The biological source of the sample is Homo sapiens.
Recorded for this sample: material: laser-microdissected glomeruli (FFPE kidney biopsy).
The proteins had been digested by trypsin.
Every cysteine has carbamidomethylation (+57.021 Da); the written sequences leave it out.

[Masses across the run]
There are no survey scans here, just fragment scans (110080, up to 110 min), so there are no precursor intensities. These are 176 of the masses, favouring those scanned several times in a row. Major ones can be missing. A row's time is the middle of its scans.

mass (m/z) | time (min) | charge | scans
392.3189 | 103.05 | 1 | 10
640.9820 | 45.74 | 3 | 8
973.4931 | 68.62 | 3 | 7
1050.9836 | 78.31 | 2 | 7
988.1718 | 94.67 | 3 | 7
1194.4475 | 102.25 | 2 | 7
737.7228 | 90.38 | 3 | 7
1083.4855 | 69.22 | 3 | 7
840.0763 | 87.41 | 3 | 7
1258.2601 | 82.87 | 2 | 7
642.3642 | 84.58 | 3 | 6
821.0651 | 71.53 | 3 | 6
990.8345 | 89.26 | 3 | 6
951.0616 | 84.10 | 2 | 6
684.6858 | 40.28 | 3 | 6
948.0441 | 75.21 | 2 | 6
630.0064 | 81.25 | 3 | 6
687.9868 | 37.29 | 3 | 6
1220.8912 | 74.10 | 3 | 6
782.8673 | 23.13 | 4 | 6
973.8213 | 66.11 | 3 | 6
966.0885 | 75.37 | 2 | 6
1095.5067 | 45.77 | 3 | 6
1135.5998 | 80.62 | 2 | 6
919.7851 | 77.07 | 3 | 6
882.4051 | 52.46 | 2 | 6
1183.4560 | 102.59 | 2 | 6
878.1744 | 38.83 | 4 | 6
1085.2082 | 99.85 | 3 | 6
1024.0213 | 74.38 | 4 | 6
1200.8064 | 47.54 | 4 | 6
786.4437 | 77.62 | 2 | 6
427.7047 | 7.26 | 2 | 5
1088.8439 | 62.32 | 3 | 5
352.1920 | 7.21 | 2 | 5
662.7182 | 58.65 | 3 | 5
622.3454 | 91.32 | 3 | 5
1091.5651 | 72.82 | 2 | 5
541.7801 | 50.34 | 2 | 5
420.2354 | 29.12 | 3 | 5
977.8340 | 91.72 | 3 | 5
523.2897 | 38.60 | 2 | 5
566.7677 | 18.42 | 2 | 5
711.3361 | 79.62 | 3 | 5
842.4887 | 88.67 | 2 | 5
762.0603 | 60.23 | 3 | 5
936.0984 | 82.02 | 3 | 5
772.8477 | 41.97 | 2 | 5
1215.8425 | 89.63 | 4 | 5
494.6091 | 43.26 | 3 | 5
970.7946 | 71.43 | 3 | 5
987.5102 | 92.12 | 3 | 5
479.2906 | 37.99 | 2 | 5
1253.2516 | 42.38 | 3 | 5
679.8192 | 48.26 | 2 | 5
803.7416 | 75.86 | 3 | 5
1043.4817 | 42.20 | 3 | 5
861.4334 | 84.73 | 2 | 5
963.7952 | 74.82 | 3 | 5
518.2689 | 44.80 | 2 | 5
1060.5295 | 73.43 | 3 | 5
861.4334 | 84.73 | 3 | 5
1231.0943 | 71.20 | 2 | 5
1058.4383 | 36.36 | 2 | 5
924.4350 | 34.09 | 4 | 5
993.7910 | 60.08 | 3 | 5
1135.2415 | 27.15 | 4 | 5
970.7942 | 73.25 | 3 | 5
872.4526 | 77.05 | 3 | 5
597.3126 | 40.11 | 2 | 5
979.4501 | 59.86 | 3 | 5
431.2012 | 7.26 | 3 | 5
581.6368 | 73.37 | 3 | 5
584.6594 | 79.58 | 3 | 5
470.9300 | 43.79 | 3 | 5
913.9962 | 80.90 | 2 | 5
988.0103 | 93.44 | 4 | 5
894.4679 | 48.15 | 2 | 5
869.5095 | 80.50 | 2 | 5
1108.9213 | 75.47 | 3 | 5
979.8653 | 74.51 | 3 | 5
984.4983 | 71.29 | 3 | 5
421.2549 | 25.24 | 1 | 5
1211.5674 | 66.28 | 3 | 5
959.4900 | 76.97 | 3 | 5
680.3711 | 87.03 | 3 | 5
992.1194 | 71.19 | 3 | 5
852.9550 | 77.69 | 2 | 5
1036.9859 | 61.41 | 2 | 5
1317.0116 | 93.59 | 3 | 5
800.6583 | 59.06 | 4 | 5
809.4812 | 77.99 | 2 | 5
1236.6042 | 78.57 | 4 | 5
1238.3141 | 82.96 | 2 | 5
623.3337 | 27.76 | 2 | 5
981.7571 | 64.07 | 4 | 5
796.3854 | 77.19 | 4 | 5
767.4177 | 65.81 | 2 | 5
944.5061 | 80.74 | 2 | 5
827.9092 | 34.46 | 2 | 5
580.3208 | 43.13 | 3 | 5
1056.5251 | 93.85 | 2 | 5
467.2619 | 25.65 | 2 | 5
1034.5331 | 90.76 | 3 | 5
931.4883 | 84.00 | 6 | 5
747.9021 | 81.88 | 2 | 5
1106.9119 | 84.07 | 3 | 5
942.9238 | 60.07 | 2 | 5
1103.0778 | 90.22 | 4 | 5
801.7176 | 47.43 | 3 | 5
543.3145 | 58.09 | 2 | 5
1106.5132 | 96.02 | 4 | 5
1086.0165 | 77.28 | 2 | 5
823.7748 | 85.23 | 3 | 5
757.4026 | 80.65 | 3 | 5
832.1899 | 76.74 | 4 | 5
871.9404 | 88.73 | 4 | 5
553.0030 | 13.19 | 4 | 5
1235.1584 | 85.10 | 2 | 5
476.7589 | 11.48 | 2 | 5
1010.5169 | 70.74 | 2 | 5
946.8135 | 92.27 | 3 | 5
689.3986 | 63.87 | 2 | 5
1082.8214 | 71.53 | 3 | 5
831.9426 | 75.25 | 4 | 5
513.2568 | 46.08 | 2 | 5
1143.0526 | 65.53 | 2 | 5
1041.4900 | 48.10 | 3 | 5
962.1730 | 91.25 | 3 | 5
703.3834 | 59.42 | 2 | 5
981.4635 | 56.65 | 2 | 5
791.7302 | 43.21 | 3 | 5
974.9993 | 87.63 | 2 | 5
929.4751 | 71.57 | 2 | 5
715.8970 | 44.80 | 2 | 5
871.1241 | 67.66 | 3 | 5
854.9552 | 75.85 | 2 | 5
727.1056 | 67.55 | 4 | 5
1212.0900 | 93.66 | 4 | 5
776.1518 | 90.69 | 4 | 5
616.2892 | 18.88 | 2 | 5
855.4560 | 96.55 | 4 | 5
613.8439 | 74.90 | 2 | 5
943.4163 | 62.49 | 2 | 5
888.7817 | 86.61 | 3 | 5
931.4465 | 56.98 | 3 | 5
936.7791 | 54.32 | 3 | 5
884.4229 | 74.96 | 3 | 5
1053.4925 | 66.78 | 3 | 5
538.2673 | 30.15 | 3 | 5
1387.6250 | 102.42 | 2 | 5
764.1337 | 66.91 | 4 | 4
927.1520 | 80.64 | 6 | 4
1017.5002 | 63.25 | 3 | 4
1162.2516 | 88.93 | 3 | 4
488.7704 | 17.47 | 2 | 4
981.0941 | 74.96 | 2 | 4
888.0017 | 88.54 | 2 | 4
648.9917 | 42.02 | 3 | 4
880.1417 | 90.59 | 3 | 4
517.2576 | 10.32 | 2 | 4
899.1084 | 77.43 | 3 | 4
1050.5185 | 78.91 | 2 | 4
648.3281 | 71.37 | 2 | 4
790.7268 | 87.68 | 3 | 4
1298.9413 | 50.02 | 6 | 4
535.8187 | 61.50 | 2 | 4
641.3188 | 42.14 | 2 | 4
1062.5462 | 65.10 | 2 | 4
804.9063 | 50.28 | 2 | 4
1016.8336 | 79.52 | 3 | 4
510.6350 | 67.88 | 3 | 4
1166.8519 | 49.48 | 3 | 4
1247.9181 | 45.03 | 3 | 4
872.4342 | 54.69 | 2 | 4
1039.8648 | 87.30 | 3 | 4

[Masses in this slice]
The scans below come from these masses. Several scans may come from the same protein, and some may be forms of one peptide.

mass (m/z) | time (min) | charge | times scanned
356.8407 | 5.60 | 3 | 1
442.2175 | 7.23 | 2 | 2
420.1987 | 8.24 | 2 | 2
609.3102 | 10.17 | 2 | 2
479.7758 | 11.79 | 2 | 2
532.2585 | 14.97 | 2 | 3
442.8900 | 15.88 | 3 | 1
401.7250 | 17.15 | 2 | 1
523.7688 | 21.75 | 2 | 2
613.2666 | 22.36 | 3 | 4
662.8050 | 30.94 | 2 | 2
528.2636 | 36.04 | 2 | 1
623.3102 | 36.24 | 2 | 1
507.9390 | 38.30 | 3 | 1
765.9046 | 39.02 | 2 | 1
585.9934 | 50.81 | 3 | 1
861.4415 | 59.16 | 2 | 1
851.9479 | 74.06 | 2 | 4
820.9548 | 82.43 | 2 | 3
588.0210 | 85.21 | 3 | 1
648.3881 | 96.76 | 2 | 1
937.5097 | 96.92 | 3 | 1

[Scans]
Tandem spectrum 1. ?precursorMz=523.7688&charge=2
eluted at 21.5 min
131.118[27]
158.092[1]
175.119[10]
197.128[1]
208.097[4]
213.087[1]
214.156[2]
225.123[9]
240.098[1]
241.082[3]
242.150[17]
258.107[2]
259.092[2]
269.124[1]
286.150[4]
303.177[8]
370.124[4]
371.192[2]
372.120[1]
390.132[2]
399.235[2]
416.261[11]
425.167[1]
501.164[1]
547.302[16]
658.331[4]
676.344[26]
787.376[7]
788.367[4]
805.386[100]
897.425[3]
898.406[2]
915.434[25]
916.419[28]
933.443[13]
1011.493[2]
Potential peptides:
#1 LQEEMLQR: confident
Source protein: Vimentin (VIM, P08670)
Peak labels:
131.118[27] ?
158.092[1] y_1-NH3
175.119[10] y_1
197.128[1] ?
208.097[4] ?
213.087[1] ?
214.156[2] a_2
225.123[9] b_2-NH3
240.098[1] internal QE-H2O
241.082[3] internal EE-H2O
242.150[17] b_2
258.107[2] internal QE
259.092[2] internal EE
269.124[1] ?
286.150[4] y_2-NH3
303.177[8] y_2
370.124[4] ?
371.192[2] b_3
372.120[1] internal EEM-H2O
390.132[2] internal EEM
399.235[2] y_3-NH3
416.261[11] y_3
425.167[1] ?
501.164[1] ?
547.302[16] y_4
658.331[4] y_5-H2O
676.344[26] y_5
787.376[7] y_6-H2O
788.367[4] y_6-NH3
805.386[100] y_6
897.425[3] ?
898.406[2] ?
915.434[25] y_7-H2O
916.419[28] y_7-NH3
933.443[13] y_7
1011.493[2] ?

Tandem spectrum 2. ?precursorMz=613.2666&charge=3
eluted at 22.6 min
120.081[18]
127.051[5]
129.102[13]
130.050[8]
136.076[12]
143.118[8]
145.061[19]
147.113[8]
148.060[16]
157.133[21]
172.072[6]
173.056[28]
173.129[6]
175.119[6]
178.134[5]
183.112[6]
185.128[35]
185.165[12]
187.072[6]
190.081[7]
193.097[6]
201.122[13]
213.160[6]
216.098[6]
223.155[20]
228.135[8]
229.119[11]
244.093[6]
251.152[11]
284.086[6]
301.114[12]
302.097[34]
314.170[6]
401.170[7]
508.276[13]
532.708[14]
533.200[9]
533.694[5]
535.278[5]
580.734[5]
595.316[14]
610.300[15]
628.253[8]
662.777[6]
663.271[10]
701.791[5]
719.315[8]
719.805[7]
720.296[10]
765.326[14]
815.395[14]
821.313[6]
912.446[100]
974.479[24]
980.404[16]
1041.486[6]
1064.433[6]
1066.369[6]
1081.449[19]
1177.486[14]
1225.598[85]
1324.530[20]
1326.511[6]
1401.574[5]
Potential peptides:
#1 DGQ(deam)VINETSQHHDDLE: fairly confident
Source protein: Vimentin (VIM, P08670)
Peak labels:
120.081[18] ?
127.051[5] ?
129.102[13] ?
130.050[8] y_1-H2O
136.076[12] ?
143.118[8] ?
145.061[19] a_2
147.113[8] ?
148.060[16] y_1
157.133[21] ?
172.072[6] ?
173.056[28] b_2
173.129[6] ?
175.119[6] ?
178.134[5] ?
183.112[6] ?
185.128[35] ?
185.165[12] ?
187.072[6] ?
190.081[7] ?
193.097[6] ?
201.122[13] ?
213.160[6] ?
216.098[6] ?
223.155[20] ?
228.135[8] ?
229.119[11] ?
244.093[6] ?
251.152[11] ?
284.086[6] b_3-H2O
301.114[12] ?
302.097[34] b_3
314.170[6] ?
401.170[7] b_4
508.276[13] ?
532.708[14] y_9-NH3^2
533.200[9] ?
533.694[5] ?
535.278[5] ?
580.734[5] ?
595.316[14] ?
610.300[15] ?
628.253[8] y_5
662.777[6] y_11^2
663.271[10] ?
701.791[5] ?
719.315[8] y_12^2
719.805[7] ?
720.296[10] ?
765.326[14] y_6
815.395[14] ?
821.313[6] ?
912.446[100] ?
974.479[24] ?
980.404[16] y_8
1041.486[6] ?
1064.433[6] y_9-NH3
1066.369[6] ?
1081.449[19] y_9
1177.486[14] ?
1225.598[85] ?
1324.530[20] y_11
1326.511[6] ?
1401.574[5] ?

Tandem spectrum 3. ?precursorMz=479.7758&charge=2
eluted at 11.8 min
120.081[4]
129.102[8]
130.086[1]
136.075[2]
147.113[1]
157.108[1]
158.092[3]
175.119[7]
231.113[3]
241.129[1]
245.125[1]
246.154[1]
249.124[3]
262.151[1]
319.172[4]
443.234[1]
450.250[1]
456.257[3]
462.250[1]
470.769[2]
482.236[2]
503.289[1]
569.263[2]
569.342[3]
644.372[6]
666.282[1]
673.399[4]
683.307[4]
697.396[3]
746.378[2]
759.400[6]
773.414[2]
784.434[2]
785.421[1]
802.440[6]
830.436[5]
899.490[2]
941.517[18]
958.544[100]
Potential peptides:
#1 REGILQSR: confident
Source protein: Alpha-parvin (PARVA, Q9NVD7)
Peak labels:
120.081[4] ?
129.102[8] ?
130.086[1] ?
136.075[2] ?
147.113[1] ?
157.108[1] y_1-H2O
158.092[3] y_1-NH3
175.119[7] y_1
231.113[3] ?
241.129[1] ?
245.125[1] y_2-NH3
246.154[1] ?
249.124[3] ?
262.151[1] y_2
319.172[4] ?
443.234[1] ?
450.250[1] ?
456.257[3] b_4
462.250[1] ?
470.769[2] prec-H2O^2
482.236[2] ?
503.289[1] y_4
569.263[2] ?
569.342[3] b_5
644.372[6] ?
666.282[1] ?
673.399[4] y_6
683.307[4] ?
697.396[3] b_6
746.378[2] ?
759.400[6] ?
773.414[2] ?
784.434[2] b_7
785.421[1] y_7-NH3
802.440[6] y_7
830.436[5] ?
899.490[2] ?
941.517[18] ?
958.544[100] prec

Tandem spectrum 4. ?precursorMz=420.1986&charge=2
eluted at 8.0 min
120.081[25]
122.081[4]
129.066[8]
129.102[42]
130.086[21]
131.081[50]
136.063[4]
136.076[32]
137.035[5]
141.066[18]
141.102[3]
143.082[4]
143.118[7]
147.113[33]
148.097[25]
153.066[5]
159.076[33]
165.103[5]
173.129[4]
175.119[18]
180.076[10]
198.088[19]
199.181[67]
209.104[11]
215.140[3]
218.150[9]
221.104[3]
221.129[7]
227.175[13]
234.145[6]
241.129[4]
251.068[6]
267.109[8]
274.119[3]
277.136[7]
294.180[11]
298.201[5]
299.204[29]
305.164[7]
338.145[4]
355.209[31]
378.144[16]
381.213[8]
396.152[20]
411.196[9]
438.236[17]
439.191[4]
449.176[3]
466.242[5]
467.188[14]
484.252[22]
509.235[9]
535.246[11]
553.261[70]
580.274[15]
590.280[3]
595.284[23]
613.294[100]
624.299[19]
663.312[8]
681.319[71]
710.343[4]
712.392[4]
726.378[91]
Potential peptides:
#1 EPEEAHK: fairly confident
Source protein: Polynucleotide 5'-hydroxyl-kinase NOL9 (NOL9, Q5SY16)
Peak labels:
120.081[25] ?
122.081[4] ?
129.066[8] ?
129.102[42] y_1-H2O
130.086[21] y_1-NH3
131.081[50] ?
136.063[4] ?
136.076[32] ?
137.035[5] ?
141.066[18] ?
141.102[3] ?
143.082[4] ?
143.118[7] ?
147.113[33] y_1
148.097[25] ?
153.066[5] ?
159.076[33] ?
165.103[5] ?
173.129[4] ?
175.119[18] ?
180.076[10] ?
198.088[19] ?
199.181[67] ?
209.104[11] ?
215.140[3] ?
218.150[9] ?
221.104[3] ?
221.129[7] ?
227.175[13] ?
234.145[6] ?
241.129[4] ?
251.068[6] ?
267.109[8] ?
274.119[3] ?
277.136[7] ?
294.180[11] ?
298.201[5] ?
299.204[29] ?
305.164[7] ?
338.145[4] internal EAH
355.209[31] y_3
378.144[16] ?
381.213[8] ?
396.152[20] ?
411.196[9] prec-H2O^2
438.236[17] ?
439.191[4] ?
449.176[3] ?
466.242[5] y_4-H2O
467.188[14] internal EEAH
484.252[22] y_4
509.235[9] ?
535.246[11] ?
553.261[70] ?
580.274[15] ?
590.280[3] ?
595.284[23] y_5-H2O
613.294[100] y_5
624.299[19] ?
663.312[8] ?
681.319[71] ?
710.343[4] y_6
712.392[4] ?
726.378[91] ?

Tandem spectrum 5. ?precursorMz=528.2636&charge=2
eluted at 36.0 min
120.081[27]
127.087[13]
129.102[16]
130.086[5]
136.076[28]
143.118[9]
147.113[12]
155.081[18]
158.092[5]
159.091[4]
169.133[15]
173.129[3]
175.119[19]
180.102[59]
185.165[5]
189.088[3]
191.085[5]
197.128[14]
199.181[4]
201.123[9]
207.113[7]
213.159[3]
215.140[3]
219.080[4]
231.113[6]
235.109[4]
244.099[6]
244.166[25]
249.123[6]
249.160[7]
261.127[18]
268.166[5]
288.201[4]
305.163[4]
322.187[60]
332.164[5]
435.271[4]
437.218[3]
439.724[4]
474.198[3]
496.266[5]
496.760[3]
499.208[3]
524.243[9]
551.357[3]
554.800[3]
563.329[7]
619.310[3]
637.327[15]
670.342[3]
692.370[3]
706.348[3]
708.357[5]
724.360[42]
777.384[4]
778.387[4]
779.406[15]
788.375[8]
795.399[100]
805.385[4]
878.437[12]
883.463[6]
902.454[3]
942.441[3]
Potential peptides:
#1 LM(ox)ASLSDFR: confident
Source protein: Transforming growth factor beta-1-induced transcript 1 protein (TGFB1I1, O43294)
Peak labels:
120.081[27] imm(F)
127.087[13] ?
129.102[16] ?
130.086[5] ?
136.076[28] ?
143.118[9] ?
147.113[12] ?
155.081[18] ?
158.092[5] y_1-NH3
159.091[4] ?
169.133[15] ?
173.129[3] internal SL-CO
175.119[19] y_1
180.102[59] ?
185.165[5] ?
189.088[3] ?
191.085[5] internal M(ox)A-CO
197.128[14] b_2-CH4SO
199.181[4] ?
201.123[9] internal SL
207.113[7] ?
213.159[3] ?
215.140[3] ?
219.080[4] internal M(ox)A
231.113[6] ?
235.109[4] ?
244.099[6] ?
244.166[25] ?
249.123[6] ?
249.160[7] ?
261.127[18] b_2
268.166[5] b_3-CH4SO
288.201[4] ?
305.163[4] y_2-NH3
322.187[60] y_2
332.164[5] b_3
435.271[4] ?
437.218[3] y_3
439.724[4] ?
474.198[3] ?
496.266[5] prec-CH4SO^2
496.760[3] ?
499.208[3] ?
524.243[9] y_4
551.357[3] ?
554.800[3] ?
563.329[7] ?
619.310[3] b_6
637.327[15] y_5
670.342[3] b_7-CH4SO
692.370[3] ?
706.348[3] y_6-H2O
708.357[5] ?
724.360[42] y_6
777.384[4] y_7-H2O
778.387[4] ?
779.406[15] ?
788.375[8] ?
795.399[100] y_7
805.385[4] ?
878.437[12] y_8-CH4SO
883.463[6] ?
902.454[3] ?
942.441[3] y_8

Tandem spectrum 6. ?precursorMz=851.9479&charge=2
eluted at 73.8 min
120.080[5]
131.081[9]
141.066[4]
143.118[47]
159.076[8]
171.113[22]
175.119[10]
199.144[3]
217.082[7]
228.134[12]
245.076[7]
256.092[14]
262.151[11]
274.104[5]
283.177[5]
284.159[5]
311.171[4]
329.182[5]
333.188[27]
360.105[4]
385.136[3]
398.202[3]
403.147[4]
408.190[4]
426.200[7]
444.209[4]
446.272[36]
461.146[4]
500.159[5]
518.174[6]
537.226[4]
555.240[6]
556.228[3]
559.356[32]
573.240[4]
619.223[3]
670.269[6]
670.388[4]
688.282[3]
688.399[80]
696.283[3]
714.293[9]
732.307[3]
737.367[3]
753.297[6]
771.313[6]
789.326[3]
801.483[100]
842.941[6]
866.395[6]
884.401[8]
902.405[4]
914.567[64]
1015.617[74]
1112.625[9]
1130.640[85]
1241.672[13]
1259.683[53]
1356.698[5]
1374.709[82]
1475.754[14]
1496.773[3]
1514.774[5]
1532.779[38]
Potential peptides:
#1 GLGTDEDTLIEILASR: confident
Source protein: Annexin A1 (ANXA1, P04083)
Peak labels:
120.080[5] ?
131.081[9] internal GT-CO
141.066[4] internal GT-H2O
143.118[47] a_2
159.076[8] internal GT
171.113[22] b_2
175.119[10] y_1
199.144[3] ?
217.082[7] internal TD
228.134[12] b_3
245.076[7] internal DE
256.092[14] internal GTD-H2O
262.151[11] y_2
274.104[5] internal GTD
283.177[5] ?
284.159[5] ?
311.171[4] b_4-H2O
329.182[5] b_4
333.188[27] y_3
360.105[4] internal DED
385.136[3] ?
398.202[3] ?
403.147[4] internal GTDE
408.190[4] ?
426.200[7] b_5-H2O
444.209[4] b_5
446.272[36] y_4
461.146[4] ?
500.159[5] ?
518.174[6] ?
537.226[4] ?
555.240[6] b_6-H2O
556.228[3] ?
559.356[32] y_5
573.240[4] ?
619.223[3] ?
670.269[6] b_7-H2O
670.388[4] y_6-H2O
688.282[3] b_7
688.399[80] y_6
696.283[3] ?
714.293[9] ?
732.307[3] ?
737.367[3] ?
753.297[6] ?
771.313[6] b_8-H2O
789.326[3] b_8
801.483[100] y_7
842.941[6] prec-H2O^2
866.395[6] ?
884.401[8] b_9-H2O
902.405[4] b_9
914.567[64] y_8
1015.617[74] y_9
1112.625[9] y_10-H2O
1130.640[85] y_10
1241.672[13] y_11-H2O
1259.683[53] y_11
1356.698[5] y_12-H2O
1374.709[82] y_12
1475.754[14] y_13
1496.773[3] ?
1514.774[5] y_14-H2O
1532.779[38] y_14

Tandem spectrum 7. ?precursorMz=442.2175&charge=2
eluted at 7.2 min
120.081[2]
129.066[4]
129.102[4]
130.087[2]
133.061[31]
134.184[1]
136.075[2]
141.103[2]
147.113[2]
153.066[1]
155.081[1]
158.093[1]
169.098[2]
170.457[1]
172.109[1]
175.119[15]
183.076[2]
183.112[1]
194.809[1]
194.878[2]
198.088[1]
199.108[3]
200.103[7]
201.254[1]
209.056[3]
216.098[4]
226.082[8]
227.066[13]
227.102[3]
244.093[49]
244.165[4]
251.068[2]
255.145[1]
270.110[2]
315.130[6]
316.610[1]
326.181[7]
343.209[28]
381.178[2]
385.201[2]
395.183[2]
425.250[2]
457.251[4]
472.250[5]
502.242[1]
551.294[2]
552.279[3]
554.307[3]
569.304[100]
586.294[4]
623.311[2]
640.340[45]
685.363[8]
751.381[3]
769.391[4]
Potential peptides:
#1 QDHQLDK: doubtful
Source protein: Huntingtin-interacting protein 1-related protein (HIP1R, O75146), if the peptide is right
Peak labels:
120.081[2] ?
129.066[4] ?
129.102[4] y_1-H2O
130.087[2] y_1-NH3
133.061[31] ?
134.184[1] ?
136.075[2] ?
141.103[2] ?
147.113[2] y_1
153.066[1] ?
155.081[1] ?
158.093[1] ?
169.098[2] ?
170.457[1] ?
172.109[1] ?
175.119[15] ?
183.076[2] ?
183.112[1] ?
194.809[1] ?
194.878[2] ?
198.088[1] ?
199.108[3] ?
200.103[7] ?
201.254[1] ?
209.056[3] ?
216.098[4] a_2
226.082[8] b_2-H2O
227.066[13] b_2-NH3
227.102[3] ?
244.093[49] b_2
244.165[4] ?
251.068[2] ?
255.145[1] ?
270.110[2] ?
315.130[6] ?
316.610[1] ?
326.181[7] ?
343.209[28] ?
381.178[2] ?
385.201[2] ?
395.183[2] ?
425.250[2] ?
457.251[4] ?
472.250[5] ?
502.242[1] ?
551.294[2] ?
552.279[3] ?
554.307[3] ?
569.304[100] ?
586.294[4] ?
623.311[2] y_5-NH3
640.340[45] y_5
685.363[8] ?
751.381[3] ?
769.391[4] ?

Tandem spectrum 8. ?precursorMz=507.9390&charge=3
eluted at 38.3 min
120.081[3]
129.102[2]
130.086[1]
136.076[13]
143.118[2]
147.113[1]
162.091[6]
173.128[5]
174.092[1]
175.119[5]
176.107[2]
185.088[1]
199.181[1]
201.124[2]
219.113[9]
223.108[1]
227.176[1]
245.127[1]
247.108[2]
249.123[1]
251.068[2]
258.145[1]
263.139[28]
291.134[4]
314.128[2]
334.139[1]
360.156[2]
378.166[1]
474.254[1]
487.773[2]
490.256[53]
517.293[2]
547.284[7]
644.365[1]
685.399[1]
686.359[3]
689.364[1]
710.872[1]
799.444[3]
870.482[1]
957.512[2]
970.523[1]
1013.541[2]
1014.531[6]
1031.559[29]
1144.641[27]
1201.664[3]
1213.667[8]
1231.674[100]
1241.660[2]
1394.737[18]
Potential peptides:
#1 (+26)-TYSLGSALRPSTSR: leaning
Source protein: Vimentin (VIM, P08670), if the peptide is right
Peak labels:
120.081[3] ?
129.102[2] ?
130.086[1] ?
136.076[13] imm(Y)
143.118[2] ?
147.113[1] ?
162.091[6] ?
173.128[5] internal SL-CO
174.092[1] ?
175.119[5] y_1
176.107[2] ?
185.088[1] ?
199.181[1] ?
201.124[2] internal SL
219.113[9] ?
223.108[1] ?
227.176[1] ?
245.127[1] y_2-NH3
247.108[2] ?
249.123[1] ?
251.068[2] ?
258.145[1] internal SLG
263.139[28] a_2
291.134[4] b_2
314.128[2] ?
334.139[1] ?
360.156[2] b_3-H2O
378.166[1] b_3
474.254[1] ?
487.773[2] y_9^2
490.256[53] ?
517.293[2] ?
547.284[7] y_5
644.365[1] ?
685.399[1] ?
686.359[3] y_6-NH3
689.364[1] y_13-NH3^2
710.872[1] ?
799.444[3] y_7-NH3
870.482[1] y_8-NH3
957.512[2] b_9-H2O
970.523[1] ?
1013.541[2] y_10-H2O
1014.531[6] y_10-NH3
1031.559[29] y_10
1144.641[27] y_11
1201.664[3] ?
1213.667[8] y_12-H2O
1231.674[100] y_12
1241.660[2] ?
1394.737[18] y_13

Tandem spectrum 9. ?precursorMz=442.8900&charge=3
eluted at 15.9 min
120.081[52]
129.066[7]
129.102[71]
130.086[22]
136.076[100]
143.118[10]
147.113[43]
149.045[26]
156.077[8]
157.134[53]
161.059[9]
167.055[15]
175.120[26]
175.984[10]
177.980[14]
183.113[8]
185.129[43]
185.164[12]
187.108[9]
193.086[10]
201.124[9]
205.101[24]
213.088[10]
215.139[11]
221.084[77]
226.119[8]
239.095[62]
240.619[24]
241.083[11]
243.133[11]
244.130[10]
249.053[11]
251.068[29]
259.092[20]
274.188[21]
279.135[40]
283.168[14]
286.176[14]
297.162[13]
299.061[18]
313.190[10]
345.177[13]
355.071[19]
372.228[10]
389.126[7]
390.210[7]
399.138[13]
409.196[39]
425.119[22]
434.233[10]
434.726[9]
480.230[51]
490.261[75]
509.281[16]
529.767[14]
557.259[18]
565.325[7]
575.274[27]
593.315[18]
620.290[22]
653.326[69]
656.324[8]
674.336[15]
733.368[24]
Potential peptides:
#1 KDTETVYSEVR: confident
Source protein: Platelet endothelial cell adhesion molecule (PECAM1, P16284)
Peak labels:
120.081[52] ?
129.066[7] ?
129.102[71] ?
130.086[22] ?
136.076[100] imm(Y)
143.118[10] ?
147.113[43] ?
149.045[26] ?
156.077[8] ?
157.134[53] ?
161.059[9] ?
167.055[15] ?
175.120[26] y_1
175.984[10] ?
177.980[14] ?
183.113[8] ?
185.129[43] ?
185.164[12] ?
187.108[9] ?
193.086[10] ?
201.124[9] ?
205.101[24] ?
213.088[10] ?
215.139[11] ?
221.084[77] ?
226.119[8] b_2-H2O
239.095[62] ?
240.619[24] ?
241.083[11] ?
243.133[11] ?
244.130[10] b_2
249.053[11] ?
251.068[29] ?
259.092[20] ?
274.188[21] y_2
279.135[40] b_5-H2O^2
283.168[14] ?
286.176[14] ?
297.162[13] ?
299.061[18] ?
313.190[10] ?
345.177[13] b_3
355.071[19] ?
372.228[10] ?
389.126[7] ?
390.210[7] ?
399.138[13] ?
409.196[39] ?
425.119[22] ?
434.233[10] ?
434.726[9] ?
480.230[51] ?
490.261[75] y_4
509.281[16] ?
529.767[14] ?
557.259[18] b_5-H2O
565.325[7] ?
575.274[27] b_5
593.315[18] ?
620.290[22] ?
653.326[69] y_5
656.324[8] b_6-H2O
674.336[15] b_6
733.368[24] ?
Looks chimeric with: RDHALLEEQSK, 3+, precursor 442.57. Ions: 147.113 y_1 | 409.196 b_3 | 480.230 b_4 | 593.315 b_5 | 620.290 y_5

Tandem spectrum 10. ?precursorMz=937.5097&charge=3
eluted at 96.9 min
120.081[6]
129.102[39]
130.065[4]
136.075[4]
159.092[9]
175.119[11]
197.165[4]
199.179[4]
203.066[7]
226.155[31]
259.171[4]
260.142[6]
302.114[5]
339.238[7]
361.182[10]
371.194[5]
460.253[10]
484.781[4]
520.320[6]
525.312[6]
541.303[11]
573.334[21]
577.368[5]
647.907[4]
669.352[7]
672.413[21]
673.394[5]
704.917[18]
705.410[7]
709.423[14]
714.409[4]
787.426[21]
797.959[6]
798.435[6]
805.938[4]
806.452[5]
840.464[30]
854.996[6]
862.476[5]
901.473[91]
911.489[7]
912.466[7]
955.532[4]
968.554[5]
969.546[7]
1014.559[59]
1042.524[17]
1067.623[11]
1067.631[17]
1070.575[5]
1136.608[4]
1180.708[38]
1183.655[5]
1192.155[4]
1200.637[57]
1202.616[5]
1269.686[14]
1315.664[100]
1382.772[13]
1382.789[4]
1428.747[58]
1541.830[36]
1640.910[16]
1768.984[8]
Potential peptides:
#1 SDPKLQELMKVLIDWINDVLVGER: confident
Source protein: Alpha-parvin (PARVA, Q9NVD7)
Peak labels:
120.081[6] ?
129.102[39] ?
130.065[4] ?
136.075[4] ?
159.092[9] imm(W)
175.119[11] y_1
197.165[4] ?
199.179[4] ?
203.066[7] b_2
226.155[31] internal PK
259.171[4] ?
260.142[6] internal MK
302.114[5] internal DW
339.238[7] internal PKL
361.182[10] y_3
371.194[5] internal LQE
460.253[10] y_4
484.781[4] ?
520.320[6] ?
525.312[6] ?
541.303[11] b_5
573.334[21] y_5
577.368[5] ?
647.907[4] ?
669.352[7] b_6
672.413[21] y_6
673.394[5] ?
704.917[18] ?
705.410[7] ?
709.423[14] internal PKLQEL
714.409[4] ?
787.426[21] y_7
797.959[6] ?
798.435[6] ?
805.938[4] b_14^2
806.452[5] ?
840.464[30] ?
854.996[6] ?
862.476[5] ?
901.473[91] y_8
911.489[7] b_8
912.466[7] ?
955.532[4] b_16^2
968.554[5] ?
969.546[7] ?
1014.559[59] y_9
1042.524[17] b_9
1067.623[11] ?
1067.631[17] ?
1070.575[5] ?
1136.608[4] ?
1180.708[38] ?
1183.655[5] y_20-NH3^2
1192.155[4] y_20^2
1200.637[57] y_10
1202.616[5] ?
1269.686[14] b_11
1315.664[100] y_11
1382.772[13] b_12
1382.789[4] ?
1428.747[58] y_12
1541.830[36] y_13
1640.910[16] y_14
1768.984[8] y_15

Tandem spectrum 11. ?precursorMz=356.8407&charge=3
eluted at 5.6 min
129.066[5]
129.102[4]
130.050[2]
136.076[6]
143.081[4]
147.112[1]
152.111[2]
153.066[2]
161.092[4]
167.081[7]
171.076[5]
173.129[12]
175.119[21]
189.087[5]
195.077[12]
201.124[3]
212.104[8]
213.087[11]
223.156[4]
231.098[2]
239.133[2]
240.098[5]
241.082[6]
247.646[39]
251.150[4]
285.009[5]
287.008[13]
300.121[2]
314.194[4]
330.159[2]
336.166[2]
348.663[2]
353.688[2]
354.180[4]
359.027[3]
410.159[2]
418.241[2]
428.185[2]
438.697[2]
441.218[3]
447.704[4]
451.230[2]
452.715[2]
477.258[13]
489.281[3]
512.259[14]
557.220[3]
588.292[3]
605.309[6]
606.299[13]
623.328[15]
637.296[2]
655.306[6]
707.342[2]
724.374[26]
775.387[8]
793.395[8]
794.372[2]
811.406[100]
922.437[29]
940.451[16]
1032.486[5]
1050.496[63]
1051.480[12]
Potential peptides:
#1 QESTEYRR: confident
Source protein: Vimentin (VIM, P08670)
Peak labels:
129.066[5] ?
129.102[4] ?
130.050[2] ?
136.076[6] imm(Y)
143.081[4] ?
147.112[1] ?
152.111[2] ?
153.066[2] ?
161.092[4] internal ST-CO
167.081[7] ?
171.076[5] internal ST-H2O
173.129[12] ?
175.119[21] y_1
189.087[5] internal ST
195.077[12] ?
201.124[3] ?
212.104[8] ?
213.087[11] internal TE-H2O
223.156[4] ?
231.098[2] internal TE
239.133[2] y_3-NH3^2
240.098[5] b_2-H2O
241.082[6] b_2-NH3
247.646[39] y_3^2
251.150[4] ?
285.009[5] ?
287.008[13] ?
300.121[2] ?
314.194[4] y_2-NH3
330.159[2] ?
336.166[2] ?
348.663[2] ?
353.688[2] y_5-H2O^2
354.180[4] y_5-NH3^2
359.027[3] ?
410.159[2] ?
418.241[2] ?
428.185[2] ?
438.697[2] b_7-H2O^2
441.218[3] ?
447.704[4] b_7^2
451.230[2] ?
452.715[2] ?
477.258[13] y_3-NH3
489.281[3] ?
512.259[14] ?
557.220[3] b_5-H2O
588.292[3] ?
605.309[6] ?
606.299[13] y_4-NH3
623.328[15] y_4
637.296[2] ?
655.306[6] ?
707.342[2] y_5-NH3
724.374[26] y_5
775.387[8] ?
793.395[8] y_6-H2O
794.372[2] y_6-NH3
811.406[100] y_6
922.437[29] y_7-H2O
940.451[16] y_7
1032.486[5] ?
1050.496[63] ?
1051.480[12] ?

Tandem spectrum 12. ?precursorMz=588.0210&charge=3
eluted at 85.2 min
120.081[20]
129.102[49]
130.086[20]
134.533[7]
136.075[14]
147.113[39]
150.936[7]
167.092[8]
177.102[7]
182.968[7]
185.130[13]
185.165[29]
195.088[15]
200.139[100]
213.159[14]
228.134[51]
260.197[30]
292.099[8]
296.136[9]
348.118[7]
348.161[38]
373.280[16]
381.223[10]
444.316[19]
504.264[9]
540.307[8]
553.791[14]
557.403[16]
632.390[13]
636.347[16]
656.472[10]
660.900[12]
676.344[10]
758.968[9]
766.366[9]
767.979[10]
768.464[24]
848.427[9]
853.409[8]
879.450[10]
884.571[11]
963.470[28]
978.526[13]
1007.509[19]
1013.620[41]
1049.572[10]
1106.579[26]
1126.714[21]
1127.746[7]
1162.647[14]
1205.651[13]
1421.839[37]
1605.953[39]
Potential peptides:
#1 K(fo)ALTGHLEEVVLALLK: fairly confident
Source protein: Annexin A1 (ANXA1, P04083)
Peak labels:
120.081[20] ?
129.102[49] a_1
130.086[20] y_1-NH3
134.533[7] ?
136.075[14] ?
147.113[39] y_1
150.936[7] ?
167.092[8] internal GH-CO
177.102[7] ?
182.968[7] ?
185.130[13] internal AL
185.165[29] internal VL-CO
195.088[15] internal GH
200.139[100] a_2
213.159[14] internal VL
228.134[51] b_2
260.197[30] y_2
292.099[8] ?
296.136[9] internal TGH
348.118[7] ?
348.161[38] ?
373.280[16] y_3
381.223[10] ?
444.316[19] y_4
504.264[9] b_9^2
540.307[8] ?
553.791[14] b_10^2
557.403[16] y_5
632.390[13] y_11^2
636.347[16] b_6
656.472[10] y_6
660.900[12] y_12^2
676.344[10] ?
758.968[9] y_14-H2O^2
766.366[9] ?
767.979[10] ?
768.464[24] ?
848.427[9] ?
853.409[8] ?
879.450[10] ?
884.571[11] y_8
963.470[28] ?
978.526[13] ?
1007.509[19] b_9
1013.620[41] y_9
1049.572[10] ?
1106.579[26] b_10
1126.714[21] y_10
1127.746[7] ?
1162.647[14] ?
1205.651[13] b_11
1421.839[37] y_13
1605.953[39] y_15

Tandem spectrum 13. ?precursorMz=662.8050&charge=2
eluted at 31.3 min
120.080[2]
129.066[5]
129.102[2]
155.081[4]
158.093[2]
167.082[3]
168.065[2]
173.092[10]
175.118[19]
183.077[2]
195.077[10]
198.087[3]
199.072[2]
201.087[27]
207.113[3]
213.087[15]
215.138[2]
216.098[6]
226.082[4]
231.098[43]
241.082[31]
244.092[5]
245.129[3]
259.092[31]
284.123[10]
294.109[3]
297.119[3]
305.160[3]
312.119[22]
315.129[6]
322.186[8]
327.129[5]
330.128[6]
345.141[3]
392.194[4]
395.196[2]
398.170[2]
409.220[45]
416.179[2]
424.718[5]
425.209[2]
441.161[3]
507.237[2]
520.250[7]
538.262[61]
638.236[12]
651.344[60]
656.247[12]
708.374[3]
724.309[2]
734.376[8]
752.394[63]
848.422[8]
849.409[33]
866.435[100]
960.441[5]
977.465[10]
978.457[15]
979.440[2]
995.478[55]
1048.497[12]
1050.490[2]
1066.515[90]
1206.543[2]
Potential peptides:
#1 EEAENTLQ(deam)SFR: confident
Source protein: Vimentin (VIM, P08670)
Peak labels:
120.080[2] imm(F)
129.066[5] ?
129.102[2] ?
155.081[4] ?
158.093[2] y_1-NH3
167.082[3] ?
168.065[2] ?
173.092[10] internal EA-CO
175.118[19] y_1
183.077[2] internal EA-H2O
195.077[10] ?
198.087[3] internal NT-H2O
199.072[2] ?
201.087[27] internal EA
207.113[3] ?
213.087[15] ?
215.138[2] internal TL
216.098[6] internal NT
226.082[4] internal EN-H2O
231.098[43] a_2
241.082[31] b_2-H2O
244.092[5] internal EN
245.129[3] ?
259.092[31] b_2
284.123[10] ?
294.109[3] ?
297.119[3] internal AEN-H2O
305.160[3] y_2-NH3
312.119[22] b_3-H2O
315.129[6] internal AEN
322.186[8] y_2
327.129[5] internal ENT-H2O
330.128[6] b_3
345.141[3] internal ENT
392.194[4] y_3-NH3
395.196[2] ?
398.170[2] ?
409.220[45] y_3
416.179[2] internal AENT
424.718[5] y_7-H2O^2
425.209[2] y_7-NH3^2
441.161[3] b_4-H2O
507.237[2] ?
520.250[7] y_4-H2O
538.262[61] y_4
638.236[12] ?
651.344[60] y_5
656.247[12] b_6-H2O
708.374[3] ?
724.309[2] ?
734.376[8] y_6-H2O
752.394[63] y_6
848.422[8] y_7-H2O
849.409[33] y_7-NH3
866.435[100] y_7
960.441[5] ?
977.465[10] y_8-H2O
978.457[15] y_8-NH3
979.440[2] ?
995.478[55] y_8
1048.497[12] y_9-H2O
1050.490[2] ?
1066.515[90] y_9
1206.543[2] ?

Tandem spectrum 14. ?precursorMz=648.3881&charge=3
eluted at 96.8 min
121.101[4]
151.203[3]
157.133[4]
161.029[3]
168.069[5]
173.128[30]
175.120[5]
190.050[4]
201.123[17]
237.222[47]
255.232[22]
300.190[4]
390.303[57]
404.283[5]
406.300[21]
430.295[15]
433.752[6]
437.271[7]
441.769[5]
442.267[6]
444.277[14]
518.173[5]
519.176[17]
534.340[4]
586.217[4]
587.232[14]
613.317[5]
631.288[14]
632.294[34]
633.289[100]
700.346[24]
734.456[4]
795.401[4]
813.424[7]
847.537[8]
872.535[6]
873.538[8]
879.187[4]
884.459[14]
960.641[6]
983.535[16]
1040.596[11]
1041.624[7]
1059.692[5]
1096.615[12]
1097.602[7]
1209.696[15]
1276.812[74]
Potential peptides:
#1 SLVAILHLLVALSQYFR: confident
Source protein: Alpha-parvin (PARVA, Q9NVD7)
Peak labels:
121.101[4] ?
151.203[3] ?
157.133[4] ?
161.029[3] ?
168.069[5] ?
173.128[30] a_2
175.120[5] y_1
190.050[4] ?
201.123[17] b_2
237.222[47] ?
255.232[22] ?
300.190[4] b_3
390.303[57] ?
404.283[5] ?
406.300[21] ?
430.295[15] ?
433.752[6] ?
437.271[7] ?
441.769[5] ?
442.267[6] ?
444.277[14] ?
518.173[5] ?
519.176[17] ?
534.340[4] ?
586.217[4] ?
587.232[14] ?
613.317[5] y_4
631.288[14] ?
632.294[34] ?
633.289[100] ?
700.346[24] y_5
734.456[4] b_7
795.401[4] y_6-H2O
813.424[7] y_6
847.537[8] b_8
872.535[6] ?
873.538[8] ?
879.187[4] ?
884.459[14] y_7
960.641[6] b_9
983.535[16] y_8
1040.596[11] ?
1041.624[7] ?
1059.692[5] b_10
1096.615[12] y_9
1097.602[7] ?
1209.696[15] y_10
1276.812[74] ?

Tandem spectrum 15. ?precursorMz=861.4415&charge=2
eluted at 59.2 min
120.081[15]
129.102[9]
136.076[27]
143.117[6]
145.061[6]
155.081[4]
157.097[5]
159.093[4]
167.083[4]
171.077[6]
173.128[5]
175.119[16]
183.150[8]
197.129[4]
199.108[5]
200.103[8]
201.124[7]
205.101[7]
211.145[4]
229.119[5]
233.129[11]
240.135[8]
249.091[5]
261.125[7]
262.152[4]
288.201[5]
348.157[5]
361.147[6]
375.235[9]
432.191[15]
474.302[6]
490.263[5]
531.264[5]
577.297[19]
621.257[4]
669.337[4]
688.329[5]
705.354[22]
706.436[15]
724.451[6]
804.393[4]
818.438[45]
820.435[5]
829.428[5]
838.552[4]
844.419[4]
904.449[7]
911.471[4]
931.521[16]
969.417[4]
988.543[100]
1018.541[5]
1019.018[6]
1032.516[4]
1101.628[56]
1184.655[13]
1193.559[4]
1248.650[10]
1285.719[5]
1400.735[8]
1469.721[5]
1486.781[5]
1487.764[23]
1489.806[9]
Potential peptides:
#1 GSLDTM(ox)LGLLQSDLSR: confident
Source protein: Transforming growth factor beta-1-induced transcript 1 protein (TGFB1I1, O43294)
Peak labels:
120.081[15] ?
129.102[9] ?
136.076[27] ?
143.117[6] ?
145.061[6] b_2
155.081[4] ?
157.097[5] ?
159.093[4] ?
167.083[4] ?
171.077[6] ?
173.128[5] internal SL-CO
175.119[16] y_1
183.150[8] ?
197.129[4] ?
199.108[5] ?
200.103[8] ?
201.124[7] internal SL
205.101[7] ?
211.145[4] ?
229.119[5] internal LD
233.129[11] ?
240.135[8] b_3-H2O
249.091[5] internal TM(ox)
261.125[7] internal M(ox)L
262.152[4] y_2
288.201[5] ?
348.157[5] ?
361.147[6] ?
375.235[9] y_3
432.191[15] ?
474.302[6] ?
490.263[5] y_4
531.264[5] ?
577.297[19] y_5
621.257[4] b_6
669.337[4] ?
688.329[5] y_6-NH3
705.354[22] y_6
706.436[15] ?
724.451[6] ?
804.393[4] ?
818.438[45] y_7
820.435[5] ?
829.428[5] ?
838.552[4] ?
844.419[4] ?
904.449[7] b_9
911.471[4] ?
931.521[16] y_8
969.417[4] ?
988.543[100] y_9
1018.541[5] ?
1019.018[6] ?
1032.516[4] ?
1101.628[56] y_10
1184.655[13] ?
1193.559[4] ?
1248.650[10] ?
1285.719[5] y_12-CH4SO
1400.735[8] y_13-CH4SO
1469.721[5] ?
1486.781[5] ?
1487.764[23] ?
1489.806[9] ?
Looks chimeric with: TMQALPYSTVGNSNNYLHLSVLR, 3+, precursor 860.11. Ions: 288.201 y_2 | 432.191 b_4 | 474.302 y_4 | 724.451 y_6 | 1486.781 y_13

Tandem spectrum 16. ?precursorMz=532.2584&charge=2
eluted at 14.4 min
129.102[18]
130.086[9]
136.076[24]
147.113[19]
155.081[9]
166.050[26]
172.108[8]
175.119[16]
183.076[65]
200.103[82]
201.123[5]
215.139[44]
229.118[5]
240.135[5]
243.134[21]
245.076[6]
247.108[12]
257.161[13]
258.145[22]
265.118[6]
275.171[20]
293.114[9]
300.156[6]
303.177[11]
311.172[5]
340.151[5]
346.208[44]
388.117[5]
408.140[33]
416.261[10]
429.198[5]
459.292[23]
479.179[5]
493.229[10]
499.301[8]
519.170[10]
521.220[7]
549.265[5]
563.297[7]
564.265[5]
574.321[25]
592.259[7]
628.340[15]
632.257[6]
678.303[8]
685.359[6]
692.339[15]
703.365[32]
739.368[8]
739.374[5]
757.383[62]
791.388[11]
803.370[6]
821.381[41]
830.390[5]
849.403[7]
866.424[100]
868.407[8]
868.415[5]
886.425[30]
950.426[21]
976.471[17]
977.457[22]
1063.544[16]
Against scan 1, the neutral mass is about 16.98 Da heavier. Shared peaks include scan 1's y_1, y_2 and y_3. Moved by the same mass: scan 1's y_7 to 950.426.
Potential peptides:
#1 LQ(deam)EEM(ox)LQR: confident
Source protein: Vimentin (VIM, P08670)
Peak labels:
129.102[18] ?
130.086[9] ?
136.076[24] ?
147.113[19] ?
155.081[9] ?
166.050[26] ?
172.108[8] ?
175.119[16] y_1
183.076[65] ?
200.103[82] ?
201.123[5] ?
215.139[44] a_2
229.118[5] ?
240.135[5] ?
243.134[21] b_2
245.076[6] ?
247.108[12] ?
257.161[13] ?
258.145[22] ?
265.118[6] ?
275.171[20] ?
293.114[9] ?
300.156[6] ?
303.177[11] y_2
311.172[5] ?
340.151[5] ?
346.208[44] ?
388.117[5] ?
408.140[33] ?
416.261[10] y_3
429.198[5] ?
459.292[23] ?
479.179[5] ?
493.229[10] ?
499.301[8] y_4-CH4SO
519.170[10] ?
521.220[7] ?
549.265[5] ?
563.297[7] y_4
564.265[5] ?
574.321[25] ?
592.259[7] ?
628.340[15] y_5-CH4SO
632.257[6] ?
678.303[8] ?
685.359[6] ?
692.339[15] y_5
703.365[32] ?
739.368[8] ?
739.374[5] ?
757.383[62] y_6-CH4SO
791.388[11] ?
803.370[6] y_6-H2O
821.381[41] y_6
830.390[5] ?
849.403[7] ?
866.424[100] ?
868.407[8] ?
868.415[5] ?
886.425[30] y_7-CH4SO
950.426[21] y_7
976.471[17] ?
977.457[22] ?
1063.544[16] ?

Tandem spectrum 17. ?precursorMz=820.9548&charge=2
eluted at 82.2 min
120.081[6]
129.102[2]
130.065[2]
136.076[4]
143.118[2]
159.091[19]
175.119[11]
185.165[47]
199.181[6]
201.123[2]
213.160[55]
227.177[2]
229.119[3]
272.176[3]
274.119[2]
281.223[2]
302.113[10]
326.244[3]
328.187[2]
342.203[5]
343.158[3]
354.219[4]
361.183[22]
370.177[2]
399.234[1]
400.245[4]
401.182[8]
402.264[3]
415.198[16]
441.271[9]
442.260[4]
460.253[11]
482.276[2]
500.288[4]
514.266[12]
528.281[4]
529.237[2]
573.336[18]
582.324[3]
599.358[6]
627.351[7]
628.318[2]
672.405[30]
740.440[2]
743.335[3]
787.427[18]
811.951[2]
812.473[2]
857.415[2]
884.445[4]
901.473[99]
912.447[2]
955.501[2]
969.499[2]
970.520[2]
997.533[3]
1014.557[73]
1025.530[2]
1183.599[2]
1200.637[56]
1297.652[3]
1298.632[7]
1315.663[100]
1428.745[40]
Compared with scan 10, this peptide measures about 1169.61 Da lighter. Recurring here: scan 10's y_5, y_6, y_7, y_8, y_9, y_10, y_11 and y_12. Shifted by that mass: that scan's b_12 to 213.160 (b_2 here).
Potential peptides:
#1 VLIDWINDVLVGER: confident
Source protein: Alpha-parvin (PARVA, Q9NVD7)
Peak labels:
120.081[6] ?
129.102[2] ?
130.065[2] ?
136.076[4] ?
143.118[2] ?
159.091[19] imm(W)
175.119[11] y_1
185.165[47] a_2
199.181[6] internal LI-CO
201.123[2] internal ID-CO
213.160[55] b_2
227.177[2] internal LI
229.119[3] internal ID
272.176[3] ?
274.119[2] internal DW-CO
281.223[2] ?
302.113[10] internal DW
326.244[3] b_3
328.187[2] internal DVL
342.203[5] internal LID
343.158[3] ?
354.219[4] ?
361.183[22] y_3
370.177[2] ?
399.234[1] ?
400.245[4] ?
401.182[8] ?
402.264[3] ?
415.198[16] internal IDW
441.271[9] b_4
442.260[4] ?
460.253[11] y_4
482.276[2] ?
500.288[4] ?
514.266[12] ?
528.281[4] internal LIDW
529.237[2] internal DWIN
573.336[18] y_5
582.324[3] ?
599.358[6] a_5
627.351[7] b_5
628.318[2] ?
672.405[30] y_6
740.440[2] b_6
743.335[3] ?
787.427[18] y_7
811.951[2] prec-H2O^2
812.473[2] ?
857.415[2] ?
884.445[4] y_8-NH3
901.473[99] y_8
912.447[2] ?
955.501[2] ?
969.499[2] b_8
970.520[2] ?
997.533[3] y_9-NH3
1014.557[73] y_9
1025.530[2] ?
1183.599[2] y_10-NH3
1200.637[56] y_10
1297.652[3] y_11-H2O
1298.632[7] y_11-NH3
1315.663[100] y_11
1428.745[40] y_12

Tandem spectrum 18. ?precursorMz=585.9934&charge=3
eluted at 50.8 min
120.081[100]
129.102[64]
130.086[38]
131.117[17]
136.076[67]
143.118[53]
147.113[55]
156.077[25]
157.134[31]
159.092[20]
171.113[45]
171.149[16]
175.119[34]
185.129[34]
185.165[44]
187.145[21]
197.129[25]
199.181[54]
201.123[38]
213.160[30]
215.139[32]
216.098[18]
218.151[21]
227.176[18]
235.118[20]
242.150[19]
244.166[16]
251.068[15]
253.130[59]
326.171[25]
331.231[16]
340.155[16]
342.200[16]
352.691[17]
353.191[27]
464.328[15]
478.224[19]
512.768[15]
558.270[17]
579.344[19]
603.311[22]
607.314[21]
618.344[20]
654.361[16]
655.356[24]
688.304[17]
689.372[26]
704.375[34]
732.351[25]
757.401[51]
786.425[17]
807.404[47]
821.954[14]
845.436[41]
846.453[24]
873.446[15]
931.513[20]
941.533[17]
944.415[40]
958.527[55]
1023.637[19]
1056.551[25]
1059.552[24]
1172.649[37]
Potential peptides:
#1 IAVYHLQELASAELAK: confident
Source protein: Zinc finger protein 512 (ZNF512, Q96ME7)
Peak labels:
120.081[100] ?
129.102[64] y_1-H2O
130.086[38] y_1-NH3
131.117[17] ?
136.076[67] imm(Y)
143.118[53] ?
147.113[55] y_1
156.077[25] ?
157.134[31] a_2
159.092[20] ?
171.113[45] ?
171.149[16] ?
175.119[34] ?
185.129[34] b_2
185.165[44] ?
187.145[21] ?
197.129[25] ?
199.181[54] ?
201.123[38] y_2-NH3
213.160[30] ?
215.139[32] ?
216.098[18] ?
218.151[21] y_2
227.176[18] ?
235.118[20] ?
242.150[19] ?
244.166[16] ?
251.068[15] ?
253.130[59] ?
326.171[25] ?
331.231[16] y_3
340.155[16] ?
342.200[16] ?
352.691[17] ?
353.191[27] ?
464.328[15] ?
478.224[19] ?
512.768[15] ?
558.270[17] ?
579.344[19] ?
603.311[22] ?
607.314[21] ?
618.344[20] y_6
654.361[16] ?
655.356[24] y_12^2
688.304[17] ?
689.372[26] y_7
704.375[34] b_13-H2O^2
732.351[25] ?
757.401[51] ?
786.425[17] y_14^2
807.404[47] ?
821.954[14] y_15^2
845.436[41] ?
846.453[24] ?
873.446[15] ?
931.513[20] y_9
941.533[17] ?
944.415[40] ?
958.527[55] ?
1023.637[19] ?
1056.551[25] ?
1059.552[24] y_10
1172.649[37] y_11

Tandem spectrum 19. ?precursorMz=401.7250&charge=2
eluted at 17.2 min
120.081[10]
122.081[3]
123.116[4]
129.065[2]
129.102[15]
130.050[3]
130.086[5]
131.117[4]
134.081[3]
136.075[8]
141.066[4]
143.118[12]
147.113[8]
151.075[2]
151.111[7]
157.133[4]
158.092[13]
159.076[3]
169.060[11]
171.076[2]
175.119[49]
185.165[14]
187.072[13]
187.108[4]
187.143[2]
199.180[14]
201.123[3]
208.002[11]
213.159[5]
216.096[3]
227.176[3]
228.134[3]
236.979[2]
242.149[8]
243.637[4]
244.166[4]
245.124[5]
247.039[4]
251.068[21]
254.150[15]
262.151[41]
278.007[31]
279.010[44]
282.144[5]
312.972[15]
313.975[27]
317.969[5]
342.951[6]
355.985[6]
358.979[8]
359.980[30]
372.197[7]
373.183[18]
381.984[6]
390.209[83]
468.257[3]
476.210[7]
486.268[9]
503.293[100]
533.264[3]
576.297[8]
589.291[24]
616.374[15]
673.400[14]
Compared with scan 3, the neutral mass is about 156.10 Da lighter. The peaks in common include scan 3's y_1, y_2, y_4 and y_6.
Potential peptides:
#1 EGILQSR: confident
Source protein: Alpha-parvin (PARVA, Q9NVD7)
Peak labels:
120.081[10] ?
122.081[3] ?
123.116[4] ?
129.065[2] ?
129.102[15] ?
130.050[3] ?
130.086[5] ?
131.117[4] ?
134.081[3] ?
136.075[8] ?
141.066[4] ?
143.118[12] ?
147.113[8] ?
151.075[2] ?
151.111[7] ?
157.133[4] ?
158.092[13] y_1-NH3
159.076[3] a_2
169.060[11] b_2-H2O
171.076[2] ?
175.119[49] y_1
185.165[14] ?
187.072[13] b_2
187.108[4] ?
187.143[2] ?
199.180[14] internal IL-CO
201.123[3] ?
208.002[11] ?
213.159[5] ?
216.096[3] internal QS
227.176[3] internal IL
228.134[3] ?
236.979[2] ?
242.149[8] internal LQ
243.637[4] y_4-NH3^2
244.166[4] ?
245.124[5] y_2-NH3
247.039[4] ?
251.068[21] ?
254.150[15] ?
262.151[41] y_2
278.007[31] ?
279.010[44] ?
282.144[5] b_3-H2O
312.972[15] ?
313.975[27] ?
317.969[5] ?
342.951[6] ?
355.985[6] ?
358.979[8] ?
359.980[30] ?
372.197[7] y_3-H2O
373.183[18] y_3-NH3
381.984[6] ?
390.209[83] y_3
468.257[3] ?
476.210[7] ?
486.268[9] y_4-NH3
503.293[100] y_4
533.264[3] ?
576.297[8] ?
589.291[24] ?
616.374[15] y_5
673.400[14] y_6

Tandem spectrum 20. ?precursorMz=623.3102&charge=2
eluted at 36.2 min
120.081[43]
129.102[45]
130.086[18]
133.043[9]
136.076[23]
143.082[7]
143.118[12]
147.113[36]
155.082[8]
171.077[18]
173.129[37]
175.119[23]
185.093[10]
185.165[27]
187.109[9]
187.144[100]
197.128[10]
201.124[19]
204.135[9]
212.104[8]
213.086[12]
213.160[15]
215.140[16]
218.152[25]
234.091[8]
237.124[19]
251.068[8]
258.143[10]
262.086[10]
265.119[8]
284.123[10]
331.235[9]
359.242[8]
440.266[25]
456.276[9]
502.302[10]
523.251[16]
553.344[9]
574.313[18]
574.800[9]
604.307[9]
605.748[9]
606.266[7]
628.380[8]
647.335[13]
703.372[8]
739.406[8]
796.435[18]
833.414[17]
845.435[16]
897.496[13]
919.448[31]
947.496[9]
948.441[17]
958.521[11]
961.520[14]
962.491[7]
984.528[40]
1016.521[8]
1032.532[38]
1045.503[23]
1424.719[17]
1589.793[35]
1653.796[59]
Potential peptides:
#1 SLPDWTVQN(deam)GK: leaning
#2 SLPDWTVQ(deam)NGK: doubtful
The site of the modification is ambiguous.
Source protein: Platelet endothelial cell adhesion molecule (PECAM1, P16284)
Peak labels (top candidate):
120.081[43] ?
129.102[45] y_1-H2O
130.086[18] y_1-NH3
133.043[9] ?
136.076[23] ?
143.082[7] ?
143.118[12] ?
147.113[36] y_1
155.082[8] ?
171.077[18] ?
173.129[37] a_2
175.119[23] ?
185.093[10] ?
185.165[27] ?
187.109[9] y_2-NH3
187.144[100] ?
197.128[10] ?
201.124[19] b_2
204.135[9] y_2
212.104[8] ?
213.086[12] ?
213.160[15] ?
215.140[16] ?
218.152[25] ?
234.091[8] ?
237.124[19] ?
251.068[8] ?
258.143[10] ?
262.086[10] ?
265.119[8] ?
284.123[10] ?
331.235[9] ?
359.242[8] ?
440.266[25] ?
456.276[9] ?
502.302[10] ?
523.251[16] y_9^2
553.344[9] ?
574.313[18] ?
574.800[9] ?
604.307[9] ?
605.748[9] ?
606.266[7] ?
628.380[8] ?
647.335[13] y_6
703.372[8] ?
739.406[8] ?
796.435[18] ?
833.414[17] y_7
845.435[16] ?
897.496[13] ?
919.448[31] ?
947.496[9] ?
948.441[17] y_8
958.521[11] ?
961.520[14] ?
962.491[7] ?
984.528[40] ?
1016.521[8] ?
1032.532[38] ?
1045.503[23] y_9
1424.719[17] ?
1589.793[35] ?
1653.796[59] ?

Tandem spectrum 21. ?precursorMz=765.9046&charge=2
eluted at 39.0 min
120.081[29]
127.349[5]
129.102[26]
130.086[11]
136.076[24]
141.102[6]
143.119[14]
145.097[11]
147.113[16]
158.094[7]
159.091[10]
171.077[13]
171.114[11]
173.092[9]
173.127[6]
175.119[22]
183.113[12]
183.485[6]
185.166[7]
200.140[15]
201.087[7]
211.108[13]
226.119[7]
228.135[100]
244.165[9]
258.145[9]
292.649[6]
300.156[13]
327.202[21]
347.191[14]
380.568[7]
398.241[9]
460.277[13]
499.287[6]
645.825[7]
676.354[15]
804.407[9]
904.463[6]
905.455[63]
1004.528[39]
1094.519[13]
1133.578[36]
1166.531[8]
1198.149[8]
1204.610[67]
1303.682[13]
Potential peptides:
#1 LNVAEVTQSEIAQ(deam)K: confident
Source protein: Alpha-parvin (PARVA, Q9NVD7)
Peak labels:
120.081[29] ?
127.349[5] ?
129.102[26] y_1-H2O
130.086[11] y_1-NH3
136.076[24] ?
141.102[6] ?
143.119[14] internal VA-CO
145.097[11] ?
147.113[16] y_1
158.094[7] ?
159.091[10] ?
171.077[13] ?
171.114[11] internal VA
173.092[9] internal AE-CO
173.127[6] ?
175.119[22] ?
183.113[12] ?
183.485[6] ?
185.166[7] ?
200.140[15] a_2
201.087[7] internal AE
211.108[13] b_2-NH3
226.119[7] ?
228.135[100] b_2
244.165[9] ?
258.145[9] y_2-H2O
292.649[6] ?
300.156[13] internal VAE
327.202[21] b_3
347.191[14] y_3
380.568[7] ?
398.241[9] b_4
460.277[13] y_4
499.287[6] ?
645.825[7] ?
676.354[15] y_6
804.407[9] y_7
904.463[6] ?
905.455[63] y_8
1004.528[39] y_9
1094.519[13] ?
1133.578[36] y_10
1166.531[8] ?
1198.149[8] ?
1204.610[67] y_11
1303.682[13] y_12

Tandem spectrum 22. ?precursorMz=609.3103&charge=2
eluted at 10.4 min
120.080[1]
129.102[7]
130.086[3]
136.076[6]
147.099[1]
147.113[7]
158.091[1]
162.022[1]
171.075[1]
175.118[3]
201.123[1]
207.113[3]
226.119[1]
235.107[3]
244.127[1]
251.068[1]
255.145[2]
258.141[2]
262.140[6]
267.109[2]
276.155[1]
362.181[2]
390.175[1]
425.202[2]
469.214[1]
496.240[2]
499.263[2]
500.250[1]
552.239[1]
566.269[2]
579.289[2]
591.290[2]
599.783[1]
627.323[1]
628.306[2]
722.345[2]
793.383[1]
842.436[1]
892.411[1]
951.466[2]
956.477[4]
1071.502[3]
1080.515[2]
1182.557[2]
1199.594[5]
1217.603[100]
Potential peptides:
#1 RQVDQ(deam)LTNDK: doubtful
#2 RQ(deam)VDQLTNDK: doubtful
#3 RQVDQLTN(deam)DK: doubtful
The site of the modification is ambiguous.
Source protein: Vimentin (VIM, P08670), if the peptide is right
Peak labels (top candidate):
120.080[1] ?
129.102[7] y_1-H2O
130.086[3] y_1-NH3
136.076[6] ?
147.099[1] ?
147.113[7] y_1
158.091[1] ?
162.022[1] ?
171.075[1] ?
175.118[3] ?
201.123[1] ?
207.113[3] ?
226.119[1] ?
235.107[3] ?
244.127[1] y_2-H2O
251.068[1] ?
255.145[2] ?
258.141[2] ?
262.140[6] y_2
267.109[2] ?
276.155[1] ?
362.181[2] ?
390.175[1] ?
425.202[2] ?
469.214[1] ?
496.240[2] ?
499.263[2] b_4
500.250[1] ?
552.239[1] ?
566.269[2] ?
579.289[2] ?
591.290[2] ?
599.783[1] ?
627.323[1] ?
628.306[2] b_5
722.345[2] ?
793.383[1] ?
842.436[1] b_7
892.411[1] ?
951.466[2] ?
956.477[4] b_8
1071.502[3] b_9
1080.515[2] ?
1182.557[2] ?
1199.594[5] ?
1217.603[100] prec

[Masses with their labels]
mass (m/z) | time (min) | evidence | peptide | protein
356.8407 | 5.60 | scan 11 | QESTEYRR | VIM
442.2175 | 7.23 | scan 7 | QDHQLDK (only a guess) | HIP1R, if the peptide is right
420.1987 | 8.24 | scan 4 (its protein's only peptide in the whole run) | EPEEAHK | NOL9 (rests on one peptide)
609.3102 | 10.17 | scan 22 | RQVDQ(deam)LTNDK (only a guess) | VIM, if the peptide is right
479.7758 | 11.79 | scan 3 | REGILQSR | PARVA
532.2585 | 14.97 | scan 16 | LQ(deam)EEM(ox)LQR | VIM
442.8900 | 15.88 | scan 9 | KDTETVYSEVR | PECAM1
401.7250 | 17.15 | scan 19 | EGILQSR | PARVA
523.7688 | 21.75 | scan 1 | LQEEMLQR | VIM
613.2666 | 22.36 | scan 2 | DGQ(deam)VINETSQHHDDLE | VIM
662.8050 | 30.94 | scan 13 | EEAENTLQ(deam)SFR | VIM
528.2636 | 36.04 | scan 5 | LM(ox)ASLSDFR | TGFB1I1
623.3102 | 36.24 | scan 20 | SLPDWTVQN(deam)GK (site uncertain) | PECAM1
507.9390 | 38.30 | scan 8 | (+26)-TYSLGSALRPSTSR (uncertain) | VIM, if the peptide is right
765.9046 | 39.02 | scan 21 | LNVAEVTQSEIAQ(deam)K | PARVA
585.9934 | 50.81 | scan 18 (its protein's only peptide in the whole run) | IAVYHLQELASAELAK | ZNF512 (rests on one peptide)
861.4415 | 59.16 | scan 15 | GSLDTM(ox)LGLLQSDLSR | TGFB1I1
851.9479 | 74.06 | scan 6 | GLGTDEDTLIEILASR | ANXA1
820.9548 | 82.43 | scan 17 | VLIDWINDVLVGER | PARVA
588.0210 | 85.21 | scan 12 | K(fo)ALTGHLEEVVLALLK | ANXA1
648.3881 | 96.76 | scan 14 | SLVAILHLLVALSQYFR | PARVA
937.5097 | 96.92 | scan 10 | SDPKLQELMKVLIDWINDVLVGER | PARVA

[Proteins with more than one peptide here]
- Scans 1, 2, 11, 13 and 16: 4 peptides of Vimentin (VIM, P08670). These scans cover residues 189-207, 314-321 and 451-466 of its 466 residues. Scans 8 and 22 may belong here too.
- Scans 3, 10, 14, 17, 19 and 21: 6 peptides of Alpha-parvin (PARVA, Q9NVD7). These scans cover residues 90-113, 141-154, 186-202 and 221-228 of its 372 residues.
- Scans 5 and 15: 2 peptides of Transforming growth factor beta-1-induced transcript 1 protein (TGFB1I1, O43294). These scans cover residues 161-169 and 202-217 of its 461 residues.
- Scans 6 and 12: 2 peptides of Annexin A1 (ANXA1, P04083). These scans cover residues 98-113 and 129-144 of its 346 residues.
- Scans 9 and 20: 2 peptides of Platelet endothelial cell adhesion molecule (PECAM1, P16284). These scans cover residues 41-51 and 707-717 of its 738 residues.